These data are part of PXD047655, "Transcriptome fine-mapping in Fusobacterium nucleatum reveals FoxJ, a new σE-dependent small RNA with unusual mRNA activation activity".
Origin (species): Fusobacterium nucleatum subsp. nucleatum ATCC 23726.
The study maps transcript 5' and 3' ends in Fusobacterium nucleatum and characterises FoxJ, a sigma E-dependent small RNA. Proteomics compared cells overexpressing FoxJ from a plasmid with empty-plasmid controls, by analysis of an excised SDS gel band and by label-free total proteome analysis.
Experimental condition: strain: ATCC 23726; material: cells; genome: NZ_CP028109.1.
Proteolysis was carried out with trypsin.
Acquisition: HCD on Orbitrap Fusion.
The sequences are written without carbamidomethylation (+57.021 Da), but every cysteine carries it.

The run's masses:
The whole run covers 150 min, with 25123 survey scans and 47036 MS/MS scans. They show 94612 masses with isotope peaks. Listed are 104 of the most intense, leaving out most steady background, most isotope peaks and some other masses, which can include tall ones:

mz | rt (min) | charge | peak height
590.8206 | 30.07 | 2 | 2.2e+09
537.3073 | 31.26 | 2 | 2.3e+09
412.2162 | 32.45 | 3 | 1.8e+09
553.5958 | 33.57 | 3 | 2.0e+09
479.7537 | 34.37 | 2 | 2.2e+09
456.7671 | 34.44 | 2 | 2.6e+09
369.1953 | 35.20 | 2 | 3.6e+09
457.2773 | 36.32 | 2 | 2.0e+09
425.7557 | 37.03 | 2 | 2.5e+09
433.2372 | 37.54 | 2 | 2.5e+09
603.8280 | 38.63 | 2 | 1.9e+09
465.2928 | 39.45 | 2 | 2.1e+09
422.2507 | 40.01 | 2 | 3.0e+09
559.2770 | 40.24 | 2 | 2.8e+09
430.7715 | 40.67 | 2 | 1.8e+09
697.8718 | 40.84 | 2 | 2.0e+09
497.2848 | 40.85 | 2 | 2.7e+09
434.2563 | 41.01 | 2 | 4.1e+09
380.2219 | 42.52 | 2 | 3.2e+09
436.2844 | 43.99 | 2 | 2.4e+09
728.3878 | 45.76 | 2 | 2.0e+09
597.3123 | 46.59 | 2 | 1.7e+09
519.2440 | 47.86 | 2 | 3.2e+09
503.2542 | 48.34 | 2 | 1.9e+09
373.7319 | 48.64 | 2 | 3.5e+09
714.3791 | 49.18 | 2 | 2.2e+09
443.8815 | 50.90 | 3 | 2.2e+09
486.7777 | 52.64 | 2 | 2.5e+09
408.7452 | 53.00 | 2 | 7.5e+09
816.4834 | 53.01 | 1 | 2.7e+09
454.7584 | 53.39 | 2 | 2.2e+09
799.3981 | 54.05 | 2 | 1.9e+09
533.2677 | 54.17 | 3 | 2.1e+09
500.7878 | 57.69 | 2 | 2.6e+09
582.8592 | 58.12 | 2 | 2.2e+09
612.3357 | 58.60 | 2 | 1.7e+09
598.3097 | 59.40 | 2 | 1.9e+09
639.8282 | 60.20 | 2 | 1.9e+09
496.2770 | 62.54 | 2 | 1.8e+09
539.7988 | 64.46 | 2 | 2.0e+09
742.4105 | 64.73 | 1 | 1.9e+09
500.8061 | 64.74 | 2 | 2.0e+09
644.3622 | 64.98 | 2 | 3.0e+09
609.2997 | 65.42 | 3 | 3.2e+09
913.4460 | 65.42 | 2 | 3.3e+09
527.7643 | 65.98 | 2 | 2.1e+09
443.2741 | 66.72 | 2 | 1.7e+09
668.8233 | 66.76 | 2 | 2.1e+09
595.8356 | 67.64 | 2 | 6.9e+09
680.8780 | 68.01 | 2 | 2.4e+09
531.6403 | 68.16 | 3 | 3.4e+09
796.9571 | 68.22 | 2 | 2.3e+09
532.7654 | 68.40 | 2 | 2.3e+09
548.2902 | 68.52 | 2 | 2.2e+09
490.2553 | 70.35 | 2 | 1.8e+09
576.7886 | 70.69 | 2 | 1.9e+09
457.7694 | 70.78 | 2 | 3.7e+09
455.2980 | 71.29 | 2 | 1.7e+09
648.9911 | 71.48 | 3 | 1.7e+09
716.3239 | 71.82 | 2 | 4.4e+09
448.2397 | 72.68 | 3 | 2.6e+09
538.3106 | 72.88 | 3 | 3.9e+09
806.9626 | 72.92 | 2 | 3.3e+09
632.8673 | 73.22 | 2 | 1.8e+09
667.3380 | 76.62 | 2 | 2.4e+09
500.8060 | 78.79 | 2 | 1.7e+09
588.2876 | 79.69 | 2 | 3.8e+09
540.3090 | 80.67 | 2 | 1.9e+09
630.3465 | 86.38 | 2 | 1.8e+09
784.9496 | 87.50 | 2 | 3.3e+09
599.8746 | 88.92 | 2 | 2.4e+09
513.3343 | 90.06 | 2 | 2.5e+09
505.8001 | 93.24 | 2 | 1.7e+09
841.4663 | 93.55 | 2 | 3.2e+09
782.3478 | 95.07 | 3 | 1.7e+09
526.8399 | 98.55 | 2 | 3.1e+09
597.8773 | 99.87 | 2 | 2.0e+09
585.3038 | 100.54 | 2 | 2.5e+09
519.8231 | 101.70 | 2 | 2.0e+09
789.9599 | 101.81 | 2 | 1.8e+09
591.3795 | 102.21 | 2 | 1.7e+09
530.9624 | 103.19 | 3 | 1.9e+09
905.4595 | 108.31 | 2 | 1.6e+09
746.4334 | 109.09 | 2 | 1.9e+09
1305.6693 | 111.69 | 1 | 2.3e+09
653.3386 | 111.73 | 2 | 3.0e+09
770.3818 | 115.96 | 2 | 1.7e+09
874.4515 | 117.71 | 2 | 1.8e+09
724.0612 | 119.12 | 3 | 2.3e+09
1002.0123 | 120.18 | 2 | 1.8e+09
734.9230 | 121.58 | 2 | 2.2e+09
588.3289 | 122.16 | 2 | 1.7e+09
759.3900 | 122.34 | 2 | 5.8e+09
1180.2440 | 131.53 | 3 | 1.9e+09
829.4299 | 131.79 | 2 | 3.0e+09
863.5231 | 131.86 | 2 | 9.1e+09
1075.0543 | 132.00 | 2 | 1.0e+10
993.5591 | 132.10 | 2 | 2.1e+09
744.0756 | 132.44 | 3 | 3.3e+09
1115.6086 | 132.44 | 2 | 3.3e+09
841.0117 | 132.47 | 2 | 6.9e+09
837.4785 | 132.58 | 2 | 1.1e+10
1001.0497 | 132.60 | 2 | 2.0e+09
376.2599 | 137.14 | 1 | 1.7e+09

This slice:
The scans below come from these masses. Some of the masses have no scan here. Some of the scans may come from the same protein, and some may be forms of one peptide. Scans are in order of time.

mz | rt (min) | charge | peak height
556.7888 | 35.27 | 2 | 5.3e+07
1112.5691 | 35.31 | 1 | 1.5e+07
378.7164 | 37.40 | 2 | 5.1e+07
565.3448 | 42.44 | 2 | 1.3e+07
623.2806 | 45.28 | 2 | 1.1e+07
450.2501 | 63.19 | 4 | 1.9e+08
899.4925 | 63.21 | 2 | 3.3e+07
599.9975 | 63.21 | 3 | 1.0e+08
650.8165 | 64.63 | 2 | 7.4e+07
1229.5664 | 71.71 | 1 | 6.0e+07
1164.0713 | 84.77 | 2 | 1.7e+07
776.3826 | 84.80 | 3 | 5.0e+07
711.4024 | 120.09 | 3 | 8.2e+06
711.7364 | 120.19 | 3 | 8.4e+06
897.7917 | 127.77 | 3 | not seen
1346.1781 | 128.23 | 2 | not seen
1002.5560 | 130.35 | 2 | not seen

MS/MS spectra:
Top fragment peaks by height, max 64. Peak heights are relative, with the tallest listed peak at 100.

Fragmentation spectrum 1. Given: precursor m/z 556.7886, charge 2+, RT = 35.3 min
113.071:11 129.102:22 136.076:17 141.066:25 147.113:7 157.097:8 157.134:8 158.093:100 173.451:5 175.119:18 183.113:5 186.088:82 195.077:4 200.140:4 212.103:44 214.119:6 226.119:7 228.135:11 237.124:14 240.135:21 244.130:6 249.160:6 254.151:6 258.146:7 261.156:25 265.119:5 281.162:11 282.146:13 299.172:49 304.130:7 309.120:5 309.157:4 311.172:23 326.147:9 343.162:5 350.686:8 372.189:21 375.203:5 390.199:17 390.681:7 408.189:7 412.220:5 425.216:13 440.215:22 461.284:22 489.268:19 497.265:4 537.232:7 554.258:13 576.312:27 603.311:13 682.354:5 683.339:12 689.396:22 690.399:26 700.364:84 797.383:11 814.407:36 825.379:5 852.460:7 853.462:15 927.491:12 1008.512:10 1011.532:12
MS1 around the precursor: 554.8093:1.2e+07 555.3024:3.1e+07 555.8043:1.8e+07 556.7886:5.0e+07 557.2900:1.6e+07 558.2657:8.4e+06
Candidate sequences:
1) NAINPNVENK - 99%
From: Phosphoglucomutase/phosphomannomutase, alpha/beta/alpha domain II (pgm, D5RAG9)
Explained peaks: [(129.102, "y1-H2O"), (147.113, "y1"), (158.093, "a2"), (186.088, "b2"), (200.140, "internal-IN-CO"), (212.103, "internal-NP"), (214.119, "internal-NV"), (228.135, "internal-IN"), (244.130, "y2-NH3"), (261.156, "y2"), (281.162, "b3-H2O"), (282.146, "b3-NH3"), (299.172, "b3"), (311.172, "internal-PNV"), (326.147, "internal-NPN"), (343.162, "internal-NVE"), (350.686, "y6(2+)"), (372.189, "y3-H2O"), (390.199, "y3"), (425.216, "internal-NPNV"), (440.215, "internal-PNVE"), (489.268, "y4"), (554.258, "internal-PNVEN"), (603.311, "y5"), (682.354, "y6-H2O"), (683.339, "y6-NH3"), (700.364, "y6"), (797.383, "y7-NH3"), (814.407, "y7"), (927.491, "y8")]
Probable co-eluting peptide: VGTYIDSAKR, 2+, precursor 555.30. Ions: b2 157.097, y1 175.119, b3 258.146, y4 461.284, y5 576.312, y6 689.396, y7 852.460

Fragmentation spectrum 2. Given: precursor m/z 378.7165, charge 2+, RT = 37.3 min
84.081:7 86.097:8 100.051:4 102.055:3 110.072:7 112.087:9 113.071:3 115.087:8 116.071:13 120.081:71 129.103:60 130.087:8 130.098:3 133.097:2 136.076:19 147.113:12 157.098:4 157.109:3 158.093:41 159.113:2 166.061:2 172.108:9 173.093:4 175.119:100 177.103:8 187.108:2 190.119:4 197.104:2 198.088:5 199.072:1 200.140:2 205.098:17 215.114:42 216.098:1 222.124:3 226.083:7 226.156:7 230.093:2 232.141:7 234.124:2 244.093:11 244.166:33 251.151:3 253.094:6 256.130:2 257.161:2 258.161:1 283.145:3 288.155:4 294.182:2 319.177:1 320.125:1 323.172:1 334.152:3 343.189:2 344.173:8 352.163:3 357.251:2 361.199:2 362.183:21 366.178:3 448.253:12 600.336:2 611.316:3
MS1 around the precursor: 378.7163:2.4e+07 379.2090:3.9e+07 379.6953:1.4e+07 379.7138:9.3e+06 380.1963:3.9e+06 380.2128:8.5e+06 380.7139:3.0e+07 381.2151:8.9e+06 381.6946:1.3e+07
Candidate sequences:
1) GVENLPK - 30%
From: Phosphoglucomutase/phosphomannomutase, alpha/beta/alpha domain II (pgm, D5RAG9), if the peptide is right
Explained peaks: [(84.081, "Imm-K-NH3"), (86.097, "Imm-L/I"), (102.055, "Imm-E"), (129.103, "a2"), (130.087, "y1-NH3"), (147.113, "y1"), (157.098, "b2"), (226.156, "y2-H2O"), (244.166, "y2"), (357.251, "y3"), (600.336, "y5")]

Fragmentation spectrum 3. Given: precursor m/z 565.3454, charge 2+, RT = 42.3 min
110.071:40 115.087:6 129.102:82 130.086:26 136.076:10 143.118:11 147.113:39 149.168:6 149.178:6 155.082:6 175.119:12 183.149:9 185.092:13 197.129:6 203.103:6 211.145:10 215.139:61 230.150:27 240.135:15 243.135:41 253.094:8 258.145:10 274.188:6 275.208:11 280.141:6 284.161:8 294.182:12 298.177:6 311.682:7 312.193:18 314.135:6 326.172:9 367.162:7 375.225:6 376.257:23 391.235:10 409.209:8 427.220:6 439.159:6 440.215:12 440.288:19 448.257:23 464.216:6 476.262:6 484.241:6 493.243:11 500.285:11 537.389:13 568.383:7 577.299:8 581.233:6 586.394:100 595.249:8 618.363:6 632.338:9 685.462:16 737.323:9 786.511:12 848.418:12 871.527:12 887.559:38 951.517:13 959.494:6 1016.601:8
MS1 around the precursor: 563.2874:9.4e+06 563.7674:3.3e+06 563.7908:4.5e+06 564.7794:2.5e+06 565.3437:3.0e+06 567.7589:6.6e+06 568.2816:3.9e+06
Candidate sequences:
1) LETTVPITKK - 99%
From: Phosphoglucomutase/phosphomannomutase, alpha/beta/alpha domain II (pgm, D5RAG9)
Explained peaks: [(129.102, "y1-H2O"), (130.086, "y1-NH3"), (147.113, "y1"), (183.149, "internal-PI-CO"), (185.092, "internal-TT-H2O"), (197.129, "internal-VP"), (203.103, "internal-TT"), (211.145, "internal-PI"), (215.139, "a2"), (230.150, "internal-TK"), (243.135, "b2"), (275.208, "y2"), (294.182, "internal-PIT-H2O"), (298.177, "internal-TVP"), (312.193, "internal-PIT"), (326.172, "b3-H2O"), (376.257, "y3"), (427.220, "b4-H2O"), (440.288, "internal-PITK"), (568.383, "y5-H2O"), (586.394, "y5"), (685.462, "y6"), (786.511, "y7"), (887.559, "y8"), (1016.601, "y9")]

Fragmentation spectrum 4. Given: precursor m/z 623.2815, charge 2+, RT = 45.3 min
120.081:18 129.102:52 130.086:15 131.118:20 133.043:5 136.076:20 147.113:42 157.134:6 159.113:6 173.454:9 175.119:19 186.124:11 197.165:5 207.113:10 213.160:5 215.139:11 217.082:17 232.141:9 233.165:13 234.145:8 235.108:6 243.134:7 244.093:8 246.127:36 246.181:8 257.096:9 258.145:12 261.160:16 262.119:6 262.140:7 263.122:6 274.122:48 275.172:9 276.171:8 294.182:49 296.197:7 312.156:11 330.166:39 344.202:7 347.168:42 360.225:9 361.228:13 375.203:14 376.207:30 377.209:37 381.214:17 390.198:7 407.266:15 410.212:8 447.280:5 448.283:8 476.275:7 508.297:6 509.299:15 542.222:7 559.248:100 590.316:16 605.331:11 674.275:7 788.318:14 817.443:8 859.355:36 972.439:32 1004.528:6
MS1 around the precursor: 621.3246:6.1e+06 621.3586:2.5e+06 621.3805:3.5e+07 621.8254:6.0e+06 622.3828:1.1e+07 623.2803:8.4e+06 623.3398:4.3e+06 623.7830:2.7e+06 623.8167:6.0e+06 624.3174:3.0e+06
Candidate sequences:
1) ICIANDPDGDR - 99%
From: Phosphoglucomutase/phosphomannomutase, alpha/beta/alpha domain II (pgm, D5RAG9)
Explained peaks: [(133.043, "Imm-C(cam)"), (175.119, "y1"), (246.127, "a2"), (274.122, "b2"), (347.168, "y3"), (542.222, "y5-NH3"), (559.248, "y5"), (674.275, "y6"), (788.318, "y7"), (859.355, "y8"), (972.439, "y9")]

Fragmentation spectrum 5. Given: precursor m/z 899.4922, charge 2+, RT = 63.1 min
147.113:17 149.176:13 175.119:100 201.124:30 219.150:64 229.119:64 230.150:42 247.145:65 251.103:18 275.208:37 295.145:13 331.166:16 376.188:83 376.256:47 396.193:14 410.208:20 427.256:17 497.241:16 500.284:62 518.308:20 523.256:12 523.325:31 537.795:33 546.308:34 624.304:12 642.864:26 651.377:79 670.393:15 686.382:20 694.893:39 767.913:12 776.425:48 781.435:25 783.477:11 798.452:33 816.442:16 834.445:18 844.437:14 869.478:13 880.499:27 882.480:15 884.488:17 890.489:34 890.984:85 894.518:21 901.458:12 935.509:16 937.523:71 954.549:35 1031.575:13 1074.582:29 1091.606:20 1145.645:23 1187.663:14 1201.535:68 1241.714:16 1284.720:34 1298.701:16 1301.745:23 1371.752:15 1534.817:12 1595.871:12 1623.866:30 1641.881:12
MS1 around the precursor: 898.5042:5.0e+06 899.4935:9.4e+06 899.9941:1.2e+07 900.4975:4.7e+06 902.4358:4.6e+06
Candidate sequences:
1) FVYSPLHGVAARPVER - 99%
From: Phosphoglucomutase/phosphomannomutase, alpha/beta/alpha domain II (pgm, D5RAG9)
Explained peaks: [(175.119, "y1"), (201.124, "internal-VE-CO"), (219.150, "a2"), (229.119, "internal-VE"), (247.145, "b2"), (251.103, "internal-YS"), (410.208, "b3"), (497.241, "b4"), (500.284, "y4"), (537.795, "y10-NH3(2+)"), (546.308, "y10(2+)"), (642.864, "y12-NH3(2+)"), (651.377, "y12(2+)"), (686.382, "y13-NH3(2+)"), (694.893, "y13(2+)"), (767.913, "y14-NH3(2+)"), (776.425, "y14(2+)"), (781.435, "y7-NH3"), (798.452, "y7"), (816.442, "a7"), (844.437, "b7"), (880.499, "y8-NH3"), (890.489, "precursor-H2O(2+)"), (890.984, "precursor-NH3(2+)"), (901.458, "b8"), (937.523, "y9-NH3"), (954.549, "y9"), (1074.582, "y10-NH3"), (1091.606, "y10"), (1187.663, "y11-NH3"), (1284.720, "y12-NH3"), (1298.701, "b12"), (1301.745, "y12"), (1371.752, "y13-NH3"), (1534.817, "y14-NH3"), (1595.871, "a15"), (1623.866, "b15")]

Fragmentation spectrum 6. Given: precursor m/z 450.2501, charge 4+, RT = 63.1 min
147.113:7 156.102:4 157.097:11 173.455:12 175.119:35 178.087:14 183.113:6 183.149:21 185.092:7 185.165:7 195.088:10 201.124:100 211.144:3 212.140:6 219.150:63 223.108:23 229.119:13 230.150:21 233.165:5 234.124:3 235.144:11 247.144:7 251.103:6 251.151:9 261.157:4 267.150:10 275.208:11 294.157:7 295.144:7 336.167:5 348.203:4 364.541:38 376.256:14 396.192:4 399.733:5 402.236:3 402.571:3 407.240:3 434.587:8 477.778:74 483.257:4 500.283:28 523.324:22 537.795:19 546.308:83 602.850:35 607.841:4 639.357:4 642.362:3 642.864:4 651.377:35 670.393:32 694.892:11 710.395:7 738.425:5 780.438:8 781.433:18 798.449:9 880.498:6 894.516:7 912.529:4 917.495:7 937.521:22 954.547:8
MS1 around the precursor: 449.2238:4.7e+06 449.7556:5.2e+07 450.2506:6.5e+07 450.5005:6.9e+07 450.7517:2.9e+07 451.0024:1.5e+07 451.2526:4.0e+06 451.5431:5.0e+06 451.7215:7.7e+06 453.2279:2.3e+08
Same neutral mass as scan 5, at another charge and at about the same time. Recurring here: that scan's b2, y1, y4, y9, y10(2+), y12(2+) and y13(2+).
Candidate sequences:
1) FVYSPLHGVAARPVER - 99%
From: Phosphoglucomutase/phosphomannomutase, alpha/beta/alpha domain II (pgm, D5RAG9)
Explained peaks: [(157.097, "internal-GV"), (175.119, "y1"), (183.149, "internal-PL-CO"), (185.092, "internal-SP"), (195.088, "internal-HG"), (201.124, "internal-VE-CO"), (211.144, "internal-PL"), (219.150, "a2"), (223.108, "internal-YS-CO"), (229.119, "internal-VE"), (247.144, "b2"), (251.103, "internal-YS"), (251.151, "internal-LH"), (294.157, "internal-HGV"), (348.203, "internal-PLH"), (364.541, "y10(3+)"), (399.733, "y7(2+)"), (402.236, "y11(3+)"), (402.571, "y11(3+) iso1"), (407.240, "internal-LHGV"), (434.587, "y12(3+)"), (477.778, "y9(2+)"), (483.257, "y4-NH3"), (500.283, "y4"), (537.795, "y10-NH3(2+)"), (546.308, "y10(2+)"), (602.850, "y11(2+)"), (639.357, "y5-NH3"), (642.864, "y12-NH3(2+)"), (651.377, "y12(2+)"), (694.892, "y13(2+)"), (710.395, "y6-NH3"), (781.433, "y7-NH3"), (880.498, "y8-NH3"), (937.521, "y9-NH3"), (954.547, "y9")]

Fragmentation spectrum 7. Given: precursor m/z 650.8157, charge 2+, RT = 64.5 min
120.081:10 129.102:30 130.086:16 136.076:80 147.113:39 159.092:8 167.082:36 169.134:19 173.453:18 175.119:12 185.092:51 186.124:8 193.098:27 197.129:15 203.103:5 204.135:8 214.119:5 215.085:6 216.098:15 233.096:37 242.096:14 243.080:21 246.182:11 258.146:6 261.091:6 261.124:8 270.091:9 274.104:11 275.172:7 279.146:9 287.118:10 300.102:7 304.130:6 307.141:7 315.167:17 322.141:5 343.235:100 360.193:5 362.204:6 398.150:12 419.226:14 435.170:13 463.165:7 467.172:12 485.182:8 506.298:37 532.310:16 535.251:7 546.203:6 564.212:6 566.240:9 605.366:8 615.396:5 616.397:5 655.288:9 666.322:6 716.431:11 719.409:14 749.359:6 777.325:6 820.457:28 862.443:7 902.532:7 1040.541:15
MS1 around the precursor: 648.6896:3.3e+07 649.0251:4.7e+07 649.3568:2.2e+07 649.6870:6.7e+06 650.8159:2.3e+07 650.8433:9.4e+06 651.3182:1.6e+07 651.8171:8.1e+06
Candidate sequences:
1) EMGYTNVYPVK - 99%
From: Phosphoglucomutase/phosphomannomutase, alpha/beta/alpha domain II (pgm, D5RAG9)
Explained peaks: [(129.102, "y1-H2O"), (130.086, "y1-NH3"), (136.076, "Imm-Y"), (147.113, "y1"), (169.134, "internal-PV-CO"), (186.124, "internal-NV-CO"), (197.129, "internal-PV"), (214.119, "internal-NV"), (216.098, "internal-TN"), (233.096, "a2"), (243.080, "b2-H2O"), (246.182, "y2"), (261.091, "b2"), (261.124, "internal-YP"), (300.102, "b3-H2O"), (304.130, "internal-GYT-H2O"), (315.167, "internal-TNV"), (322.141, "internal-GYT"), (343.235, "y3"), (360.193, "internal-VYP"), (463.165, "b4-H2O"), (506.298, "y4"), (564.212, "b5-H2O"), (605.366, "y5"), (719.409, "y6"), (777.325, "b7-H2O"), (820.457, "y7"), (1040.541, "y9")]

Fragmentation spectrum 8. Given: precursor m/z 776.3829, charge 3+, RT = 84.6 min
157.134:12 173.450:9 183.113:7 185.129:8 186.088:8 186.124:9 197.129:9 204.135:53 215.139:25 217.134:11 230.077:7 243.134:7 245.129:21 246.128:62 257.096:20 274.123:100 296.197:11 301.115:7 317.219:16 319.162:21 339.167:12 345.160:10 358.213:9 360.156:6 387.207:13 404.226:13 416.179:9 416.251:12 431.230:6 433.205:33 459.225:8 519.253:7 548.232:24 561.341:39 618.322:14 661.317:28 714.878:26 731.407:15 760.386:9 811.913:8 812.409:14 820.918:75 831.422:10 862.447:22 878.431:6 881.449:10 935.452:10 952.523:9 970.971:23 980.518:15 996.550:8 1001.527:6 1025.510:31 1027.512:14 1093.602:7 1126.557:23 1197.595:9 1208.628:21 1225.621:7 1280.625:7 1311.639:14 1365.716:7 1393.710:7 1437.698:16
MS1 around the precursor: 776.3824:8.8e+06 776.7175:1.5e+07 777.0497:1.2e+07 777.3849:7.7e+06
Candidate sequences:
1) ICIANDPDGDRVGLAVLDNDGK - 99%
From: Phosphoglucomutase/phosphomannomutase, alpha/beta/alpha domain II (pgm, D5RAG9)
Explained peaks: [(157.134, "internal-IA-CO"), (185.129, "internal-IA"), (186.088, "internal-AN"), (186.124, "y2-H2O"), (204.135, "y2"), (230.077, "internal-ND"), (246.128, "a2"), (274.123, "b2"), (301.115, "internal-AND"), (319.162, "y3"), (345.160, "internal-CIA"), (387.207, "b3"), (416.179, "y4-NH3"), (433.205, "y4"), (548.232, "y5"), (661.317, "y6"), (714.878, "y14(2+)"), (760.386, "y7"), (811.913, "y16-H2O(2+)"), (812.409, "y16-NH3(2+)"), (820.918, "y16(2+)"), (831.422, "y8"), (878.431, "y17(2+)"), (881.449, "b17-H2O(2+)"), (935.452, "y18(2+)"), (970.971, "y19(2+)"), (1001.527, "y10"), (1027.512, "y20(2+)")]

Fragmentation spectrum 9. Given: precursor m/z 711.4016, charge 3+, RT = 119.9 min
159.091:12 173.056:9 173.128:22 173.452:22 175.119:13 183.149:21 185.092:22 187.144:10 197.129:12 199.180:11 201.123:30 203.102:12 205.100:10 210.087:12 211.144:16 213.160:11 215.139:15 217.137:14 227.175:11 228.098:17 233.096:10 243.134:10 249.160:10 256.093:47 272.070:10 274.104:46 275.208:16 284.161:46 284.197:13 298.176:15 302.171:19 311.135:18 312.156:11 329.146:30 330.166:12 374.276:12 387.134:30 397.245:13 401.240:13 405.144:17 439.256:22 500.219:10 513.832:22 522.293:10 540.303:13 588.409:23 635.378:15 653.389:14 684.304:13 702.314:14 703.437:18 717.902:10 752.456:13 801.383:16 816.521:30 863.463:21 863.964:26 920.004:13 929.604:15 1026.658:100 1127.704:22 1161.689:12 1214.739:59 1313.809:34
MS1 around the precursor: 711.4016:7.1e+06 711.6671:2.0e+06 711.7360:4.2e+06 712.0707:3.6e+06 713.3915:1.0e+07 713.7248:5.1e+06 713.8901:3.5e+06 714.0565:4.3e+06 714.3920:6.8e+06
Candidate sequences:
1) N[+0.9840]GTMITTVVSTPLLDTIVKK - 99%
From: Phosphoglucomutase/phosphomannomutase, alpha/beta/alpha domain II (pgm, D5RAG9)
Explained peaks: [(173.056, "b2"), (173.128, "internal-TV-CO"), (183.149, "internal-PL-CO"), (185.092, "internal-TT-H2O"), (187.144, "internal-IT-CO"), (197.129, "internal-IT-H2O"), (199.180, "internal-LL-CO"), (201.123, "internal-TV"), (203.102, "internal-TT"), (205.100, "internal-TM-CO"), (211.144, "internal-PL"), (213.160, "internal-IV"), (215.139, "internal-IT"), (227.175, "internal-LL"), (233.096, "internal-TM"), (256.093, "b3-H2O"), (274.104, "b3"), (275.208, "y2"), (284.161, "internal-TTV-H2O"), (302.171, "internal-TTV"), (312.156, "internal-LDT-H2O"), (330.166, "internal-LDT"), (374.276, "y3"), (387.134, "b4-H2O"), (401.240, "internal-TTVV"), (405.144, "b4"), (439.256, "internal-PLLD"), (500.219, "b5-H2O"), (513.832, "y9(2+)"), (540.303, "internal-PLLDT"), (588.409, "y5"), (653.389, "internal-PLLDTI"), (702.314, "b7-H2O"), (703.437, "y6"), (801.383, "b8-H2O"), (816.521, "y7"), (929.604, "y8"), (1026.658, "y9"), (1127.704, "y10"), (1214.739, "y11"), (1313.809, "y12")]

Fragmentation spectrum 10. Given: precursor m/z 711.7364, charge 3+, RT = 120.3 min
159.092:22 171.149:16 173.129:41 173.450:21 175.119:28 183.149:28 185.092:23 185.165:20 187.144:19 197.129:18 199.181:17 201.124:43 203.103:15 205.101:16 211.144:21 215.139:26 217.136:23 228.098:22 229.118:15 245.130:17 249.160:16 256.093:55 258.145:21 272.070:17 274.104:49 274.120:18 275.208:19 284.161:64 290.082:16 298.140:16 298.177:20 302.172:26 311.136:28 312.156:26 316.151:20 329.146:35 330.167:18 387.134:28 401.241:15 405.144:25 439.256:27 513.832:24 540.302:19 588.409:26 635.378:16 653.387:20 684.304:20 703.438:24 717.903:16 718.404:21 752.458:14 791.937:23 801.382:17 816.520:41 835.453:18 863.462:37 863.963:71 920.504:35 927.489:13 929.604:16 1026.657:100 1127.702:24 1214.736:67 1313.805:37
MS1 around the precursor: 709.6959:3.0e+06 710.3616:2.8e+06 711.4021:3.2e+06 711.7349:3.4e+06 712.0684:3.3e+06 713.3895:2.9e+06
Candidate sequences:
1) N[+0.9840]GTMITTVVSTPLLDTIVKK with an M+1 precursor - 90%
From: Phosphoglucomutase/phosphomannomutase, alpha/beta/alpha domain II (pgm, D5RAG9)
Explained peaks: [(256.093, "b3-H2O"), (274.104, "b3"), (275.208, "y2"), (284.161, "internal-TTV-H2O"), (302.172, "internal-TTV"), (312.156, "internal-LDT-H2O"), (330.167, "internal-LDT"), (387.134, "b4-H2O"), (401.241, "internal-TTVV"), (405.144, "b4"), (439.256, "internal-PLLD"), (513.832, "y9(2+)"), (540.302, "internal-PLLDT"), (588.409, "y5"), (653.387, "internal-PLLDTI"), (703.438, "y6"), (801.382, "b8-H2O"), (816.520, "y7"), (929.604, "y8"), (1026.657, "y9"), (1127.702, "y10"), (1214.736, "y11"), (1313.805, "y12")]

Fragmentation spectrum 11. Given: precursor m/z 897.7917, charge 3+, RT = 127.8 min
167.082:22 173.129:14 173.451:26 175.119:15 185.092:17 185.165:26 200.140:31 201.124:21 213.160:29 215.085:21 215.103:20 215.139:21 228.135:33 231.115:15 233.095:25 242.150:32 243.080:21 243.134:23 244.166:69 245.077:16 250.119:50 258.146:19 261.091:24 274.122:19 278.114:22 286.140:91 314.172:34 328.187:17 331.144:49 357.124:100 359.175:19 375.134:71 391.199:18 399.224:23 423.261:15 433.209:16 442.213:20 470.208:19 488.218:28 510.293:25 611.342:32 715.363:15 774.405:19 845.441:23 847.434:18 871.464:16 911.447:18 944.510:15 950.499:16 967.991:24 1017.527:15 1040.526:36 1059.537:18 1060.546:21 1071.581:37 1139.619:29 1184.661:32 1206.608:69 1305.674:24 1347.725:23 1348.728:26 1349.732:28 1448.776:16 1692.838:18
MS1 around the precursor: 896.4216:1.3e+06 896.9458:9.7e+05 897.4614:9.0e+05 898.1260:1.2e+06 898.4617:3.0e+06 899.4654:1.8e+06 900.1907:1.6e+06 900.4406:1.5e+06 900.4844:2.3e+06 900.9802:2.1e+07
Candidate sequences:
1) ADVIQMVLEDETYLTVRPSGTEPK - 99%
From: Phosphoglucomutase/phosphomannomutase, alpha/beta/alpha domain II (pgm, D5RAG9)
Explained peaks: [(244.166, "y2"), (258.146, "a3"), (286.140, "b3"), (328.187, "internal-DVI"), (359.175, "internal-QMV"), (399.224, "b4"), (715.363, "y7"), (871.464, "y8"), (911.447, "y16(2+)"), (967.991, "y17(2+)"), (1017.527, "y18(2+)"), (1071.581, "y10"), (1184.661, "y11"), (1347.725, "y12"), (1348.728, "y12 iso1"), (1349.732, "y12 iso2"), (1448.776, "y13"), (1692.838, "y15")]

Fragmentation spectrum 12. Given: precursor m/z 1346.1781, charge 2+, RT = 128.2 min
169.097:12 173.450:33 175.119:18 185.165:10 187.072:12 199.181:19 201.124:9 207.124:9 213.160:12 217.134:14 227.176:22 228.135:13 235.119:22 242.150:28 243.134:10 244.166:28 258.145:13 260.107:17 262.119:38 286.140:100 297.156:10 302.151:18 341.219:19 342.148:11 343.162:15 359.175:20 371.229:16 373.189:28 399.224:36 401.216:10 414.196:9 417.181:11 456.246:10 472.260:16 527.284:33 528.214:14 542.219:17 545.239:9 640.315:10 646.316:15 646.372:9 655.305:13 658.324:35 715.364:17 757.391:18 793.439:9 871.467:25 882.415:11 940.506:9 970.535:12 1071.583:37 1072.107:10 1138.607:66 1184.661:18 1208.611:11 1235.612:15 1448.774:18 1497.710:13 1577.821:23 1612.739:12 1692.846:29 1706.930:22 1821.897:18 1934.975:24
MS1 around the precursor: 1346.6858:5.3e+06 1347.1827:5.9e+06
Same neutral mass as scan 11, in a different charge state and at about the same time. Recurring here: that scan's b4, y2, y7, y8, y10, y11, y13 and y15.
Candidate sequences:
1) ADVIQMVLEDETYLTVRPSGTEPK - 99%
From: Phosphoglucomutase/phosphomannomutase, alpha/beta/alpha domain II (pgm, D5RAG9)
Explained peaks: [(185.165, "internal-VI-CO"), (187.072, "b2"), (201.124, "internal-TV"), (213.160, "internal-VI"), (242.150, "internal-IQ"), (243.134, "internal-LE"), (244.166, "y2"), (258.145, "a3"), (260.107, "internal-QM"), (286.140, "b3"), (341.219, "internal-VIQ"), (343.162, "internal-PSGT"), (359.175, "internal-QMV"), (371.229, "a4"), (373.189, "internal-IQM"), (399.224, "b4"), (456.246, "y4-H2O"), (472.260, "internal-VIQM"), (527.284, "b5"), (640.315, "b6-H2O"), (658.324, "b6"), (715.364, "y7"), (757.391, "b7"), (871.467, "y8"), (970.535, "y9"), (1071.583, "y10"), (1184.661, "y11"), (1448.774, "y13"), (1577.821, "y14"), (1692.846, "y15"), (1821.897, "y16"), (1934.975, "y17")]

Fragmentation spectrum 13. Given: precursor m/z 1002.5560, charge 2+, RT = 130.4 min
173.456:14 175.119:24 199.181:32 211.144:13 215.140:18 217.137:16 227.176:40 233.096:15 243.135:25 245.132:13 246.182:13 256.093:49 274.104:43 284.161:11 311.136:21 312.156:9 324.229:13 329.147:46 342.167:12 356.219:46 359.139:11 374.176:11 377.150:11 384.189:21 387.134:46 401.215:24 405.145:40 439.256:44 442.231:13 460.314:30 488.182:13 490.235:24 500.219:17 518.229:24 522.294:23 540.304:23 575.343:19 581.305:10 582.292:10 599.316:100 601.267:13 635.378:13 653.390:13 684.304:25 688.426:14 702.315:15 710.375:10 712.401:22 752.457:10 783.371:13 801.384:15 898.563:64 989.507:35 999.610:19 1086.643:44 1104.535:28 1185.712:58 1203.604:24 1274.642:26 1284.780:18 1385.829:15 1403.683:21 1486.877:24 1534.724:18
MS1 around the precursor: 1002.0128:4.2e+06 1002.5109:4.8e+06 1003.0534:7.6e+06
Relative to scan 9, the neutral mass is about 128.09 Da lighter. Recurring here: scan 9's b3 and b4. Shifted by that mass: scan 9's y5 to 460.314 (y4 here), y6 to 575.343 (y5 here), y7 to 688.426 (y6 here), y9 to 898.563 (y8 here), y10 to 999.610 (y9 here).
Candidate sequences:
1) N[+0.9840]GTMITTVVSTPLLDTIVK - 98%
From: Phosphoglucomutase/phosphomannomutase, alpha/beta/alpha domain II (pgm, D5RAG9)
Explained peaks: [(246.182, "y2"), (256.093, "b3-H2O"), (274.104, "b3"), (324.229, "internal-PLL"), (377.150, "a4"), (387.134, "b4-H2O"), (405.145, "b4"), (439.256, "internal-PLLD"), (460.314, "y4"), (490.235, "a5"), (500.219, "b5-H2O"), (518.229, "b5"), (540.304, "internal-PLLDT"), (575.343, "y5"), (601.267, "b6-H2O"), (653.390, "internal-PLLDTI"), (688.426, "y6"), (702.315, "b7-H2O"), (801.384, "b8-H2O"), (898.563, "y8"), (999.610, "y9"), (1086.643, "y10"), (1185.712, "y11"), (1203.604, "b12"), (1284.780, "y12"), (1385.829, "y13"), (1486.877, "y14")]

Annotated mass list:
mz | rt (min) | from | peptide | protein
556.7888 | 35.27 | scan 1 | NAINPNVENK | pgm
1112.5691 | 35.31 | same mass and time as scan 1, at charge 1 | NAINPNVENK | pgm
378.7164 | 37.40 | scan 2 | GVENLPK (only a guess) | pgm, if the peptide is right
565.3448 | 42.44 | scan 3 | LETTVPITKK | pgm
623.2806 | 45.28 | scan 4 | ICIANDPDGDR | pgm
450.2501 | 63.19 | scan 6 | FVYSPLHGVAARPVER | pgm
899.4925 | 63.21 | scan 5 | FVYSPLHGVAARPVER | pgm
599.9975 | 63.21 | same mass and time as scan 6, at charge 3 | FVYSPLHGVAARPVER | pgm
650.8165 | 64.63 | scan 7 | EMGYTNVYPVK | pgm
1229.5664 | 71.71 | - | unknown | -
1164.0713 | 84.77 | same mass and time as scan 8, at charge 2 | ICIANDPDGDRVGLAVLDNDGK | pgm
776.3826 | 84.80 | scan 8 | ICIANDPDGDRVGLAVLDNDGK | pgm
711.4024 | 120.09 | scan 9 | N[+0.9840]GTMITTVVSTPLLDTIVKK | pgm
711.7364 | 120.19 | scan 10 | N[+0.9840]GTMITTVVSTPLLDTIVKK with an M+1 precursor | pgm
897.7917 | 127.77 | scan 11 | ADVIQMVLEDETYLTVRPSGTEPK | pgm
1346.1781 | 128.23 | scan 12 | ADVIQMVLEDETYLTVRPSGTEPK | pgm
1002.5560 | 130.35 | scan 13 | N[+0.9840]GTMITTVVSTPLLDTIVK | pgm

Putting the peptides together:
- Scans 1, 3, 4, 5, 6, 7, 8, 9, 10, 11, 12 and 13: 9 peptides of Phosphoglucomutase/phosphomannomutase, alpha/beta/alpha domain II (pgm, D5RAG9). These scans cover residues 236-245, 250-265, 269-279, 316-337, 364-383, 471-480 and 524-547 of its 580 residues. Scan 2 may belong here too.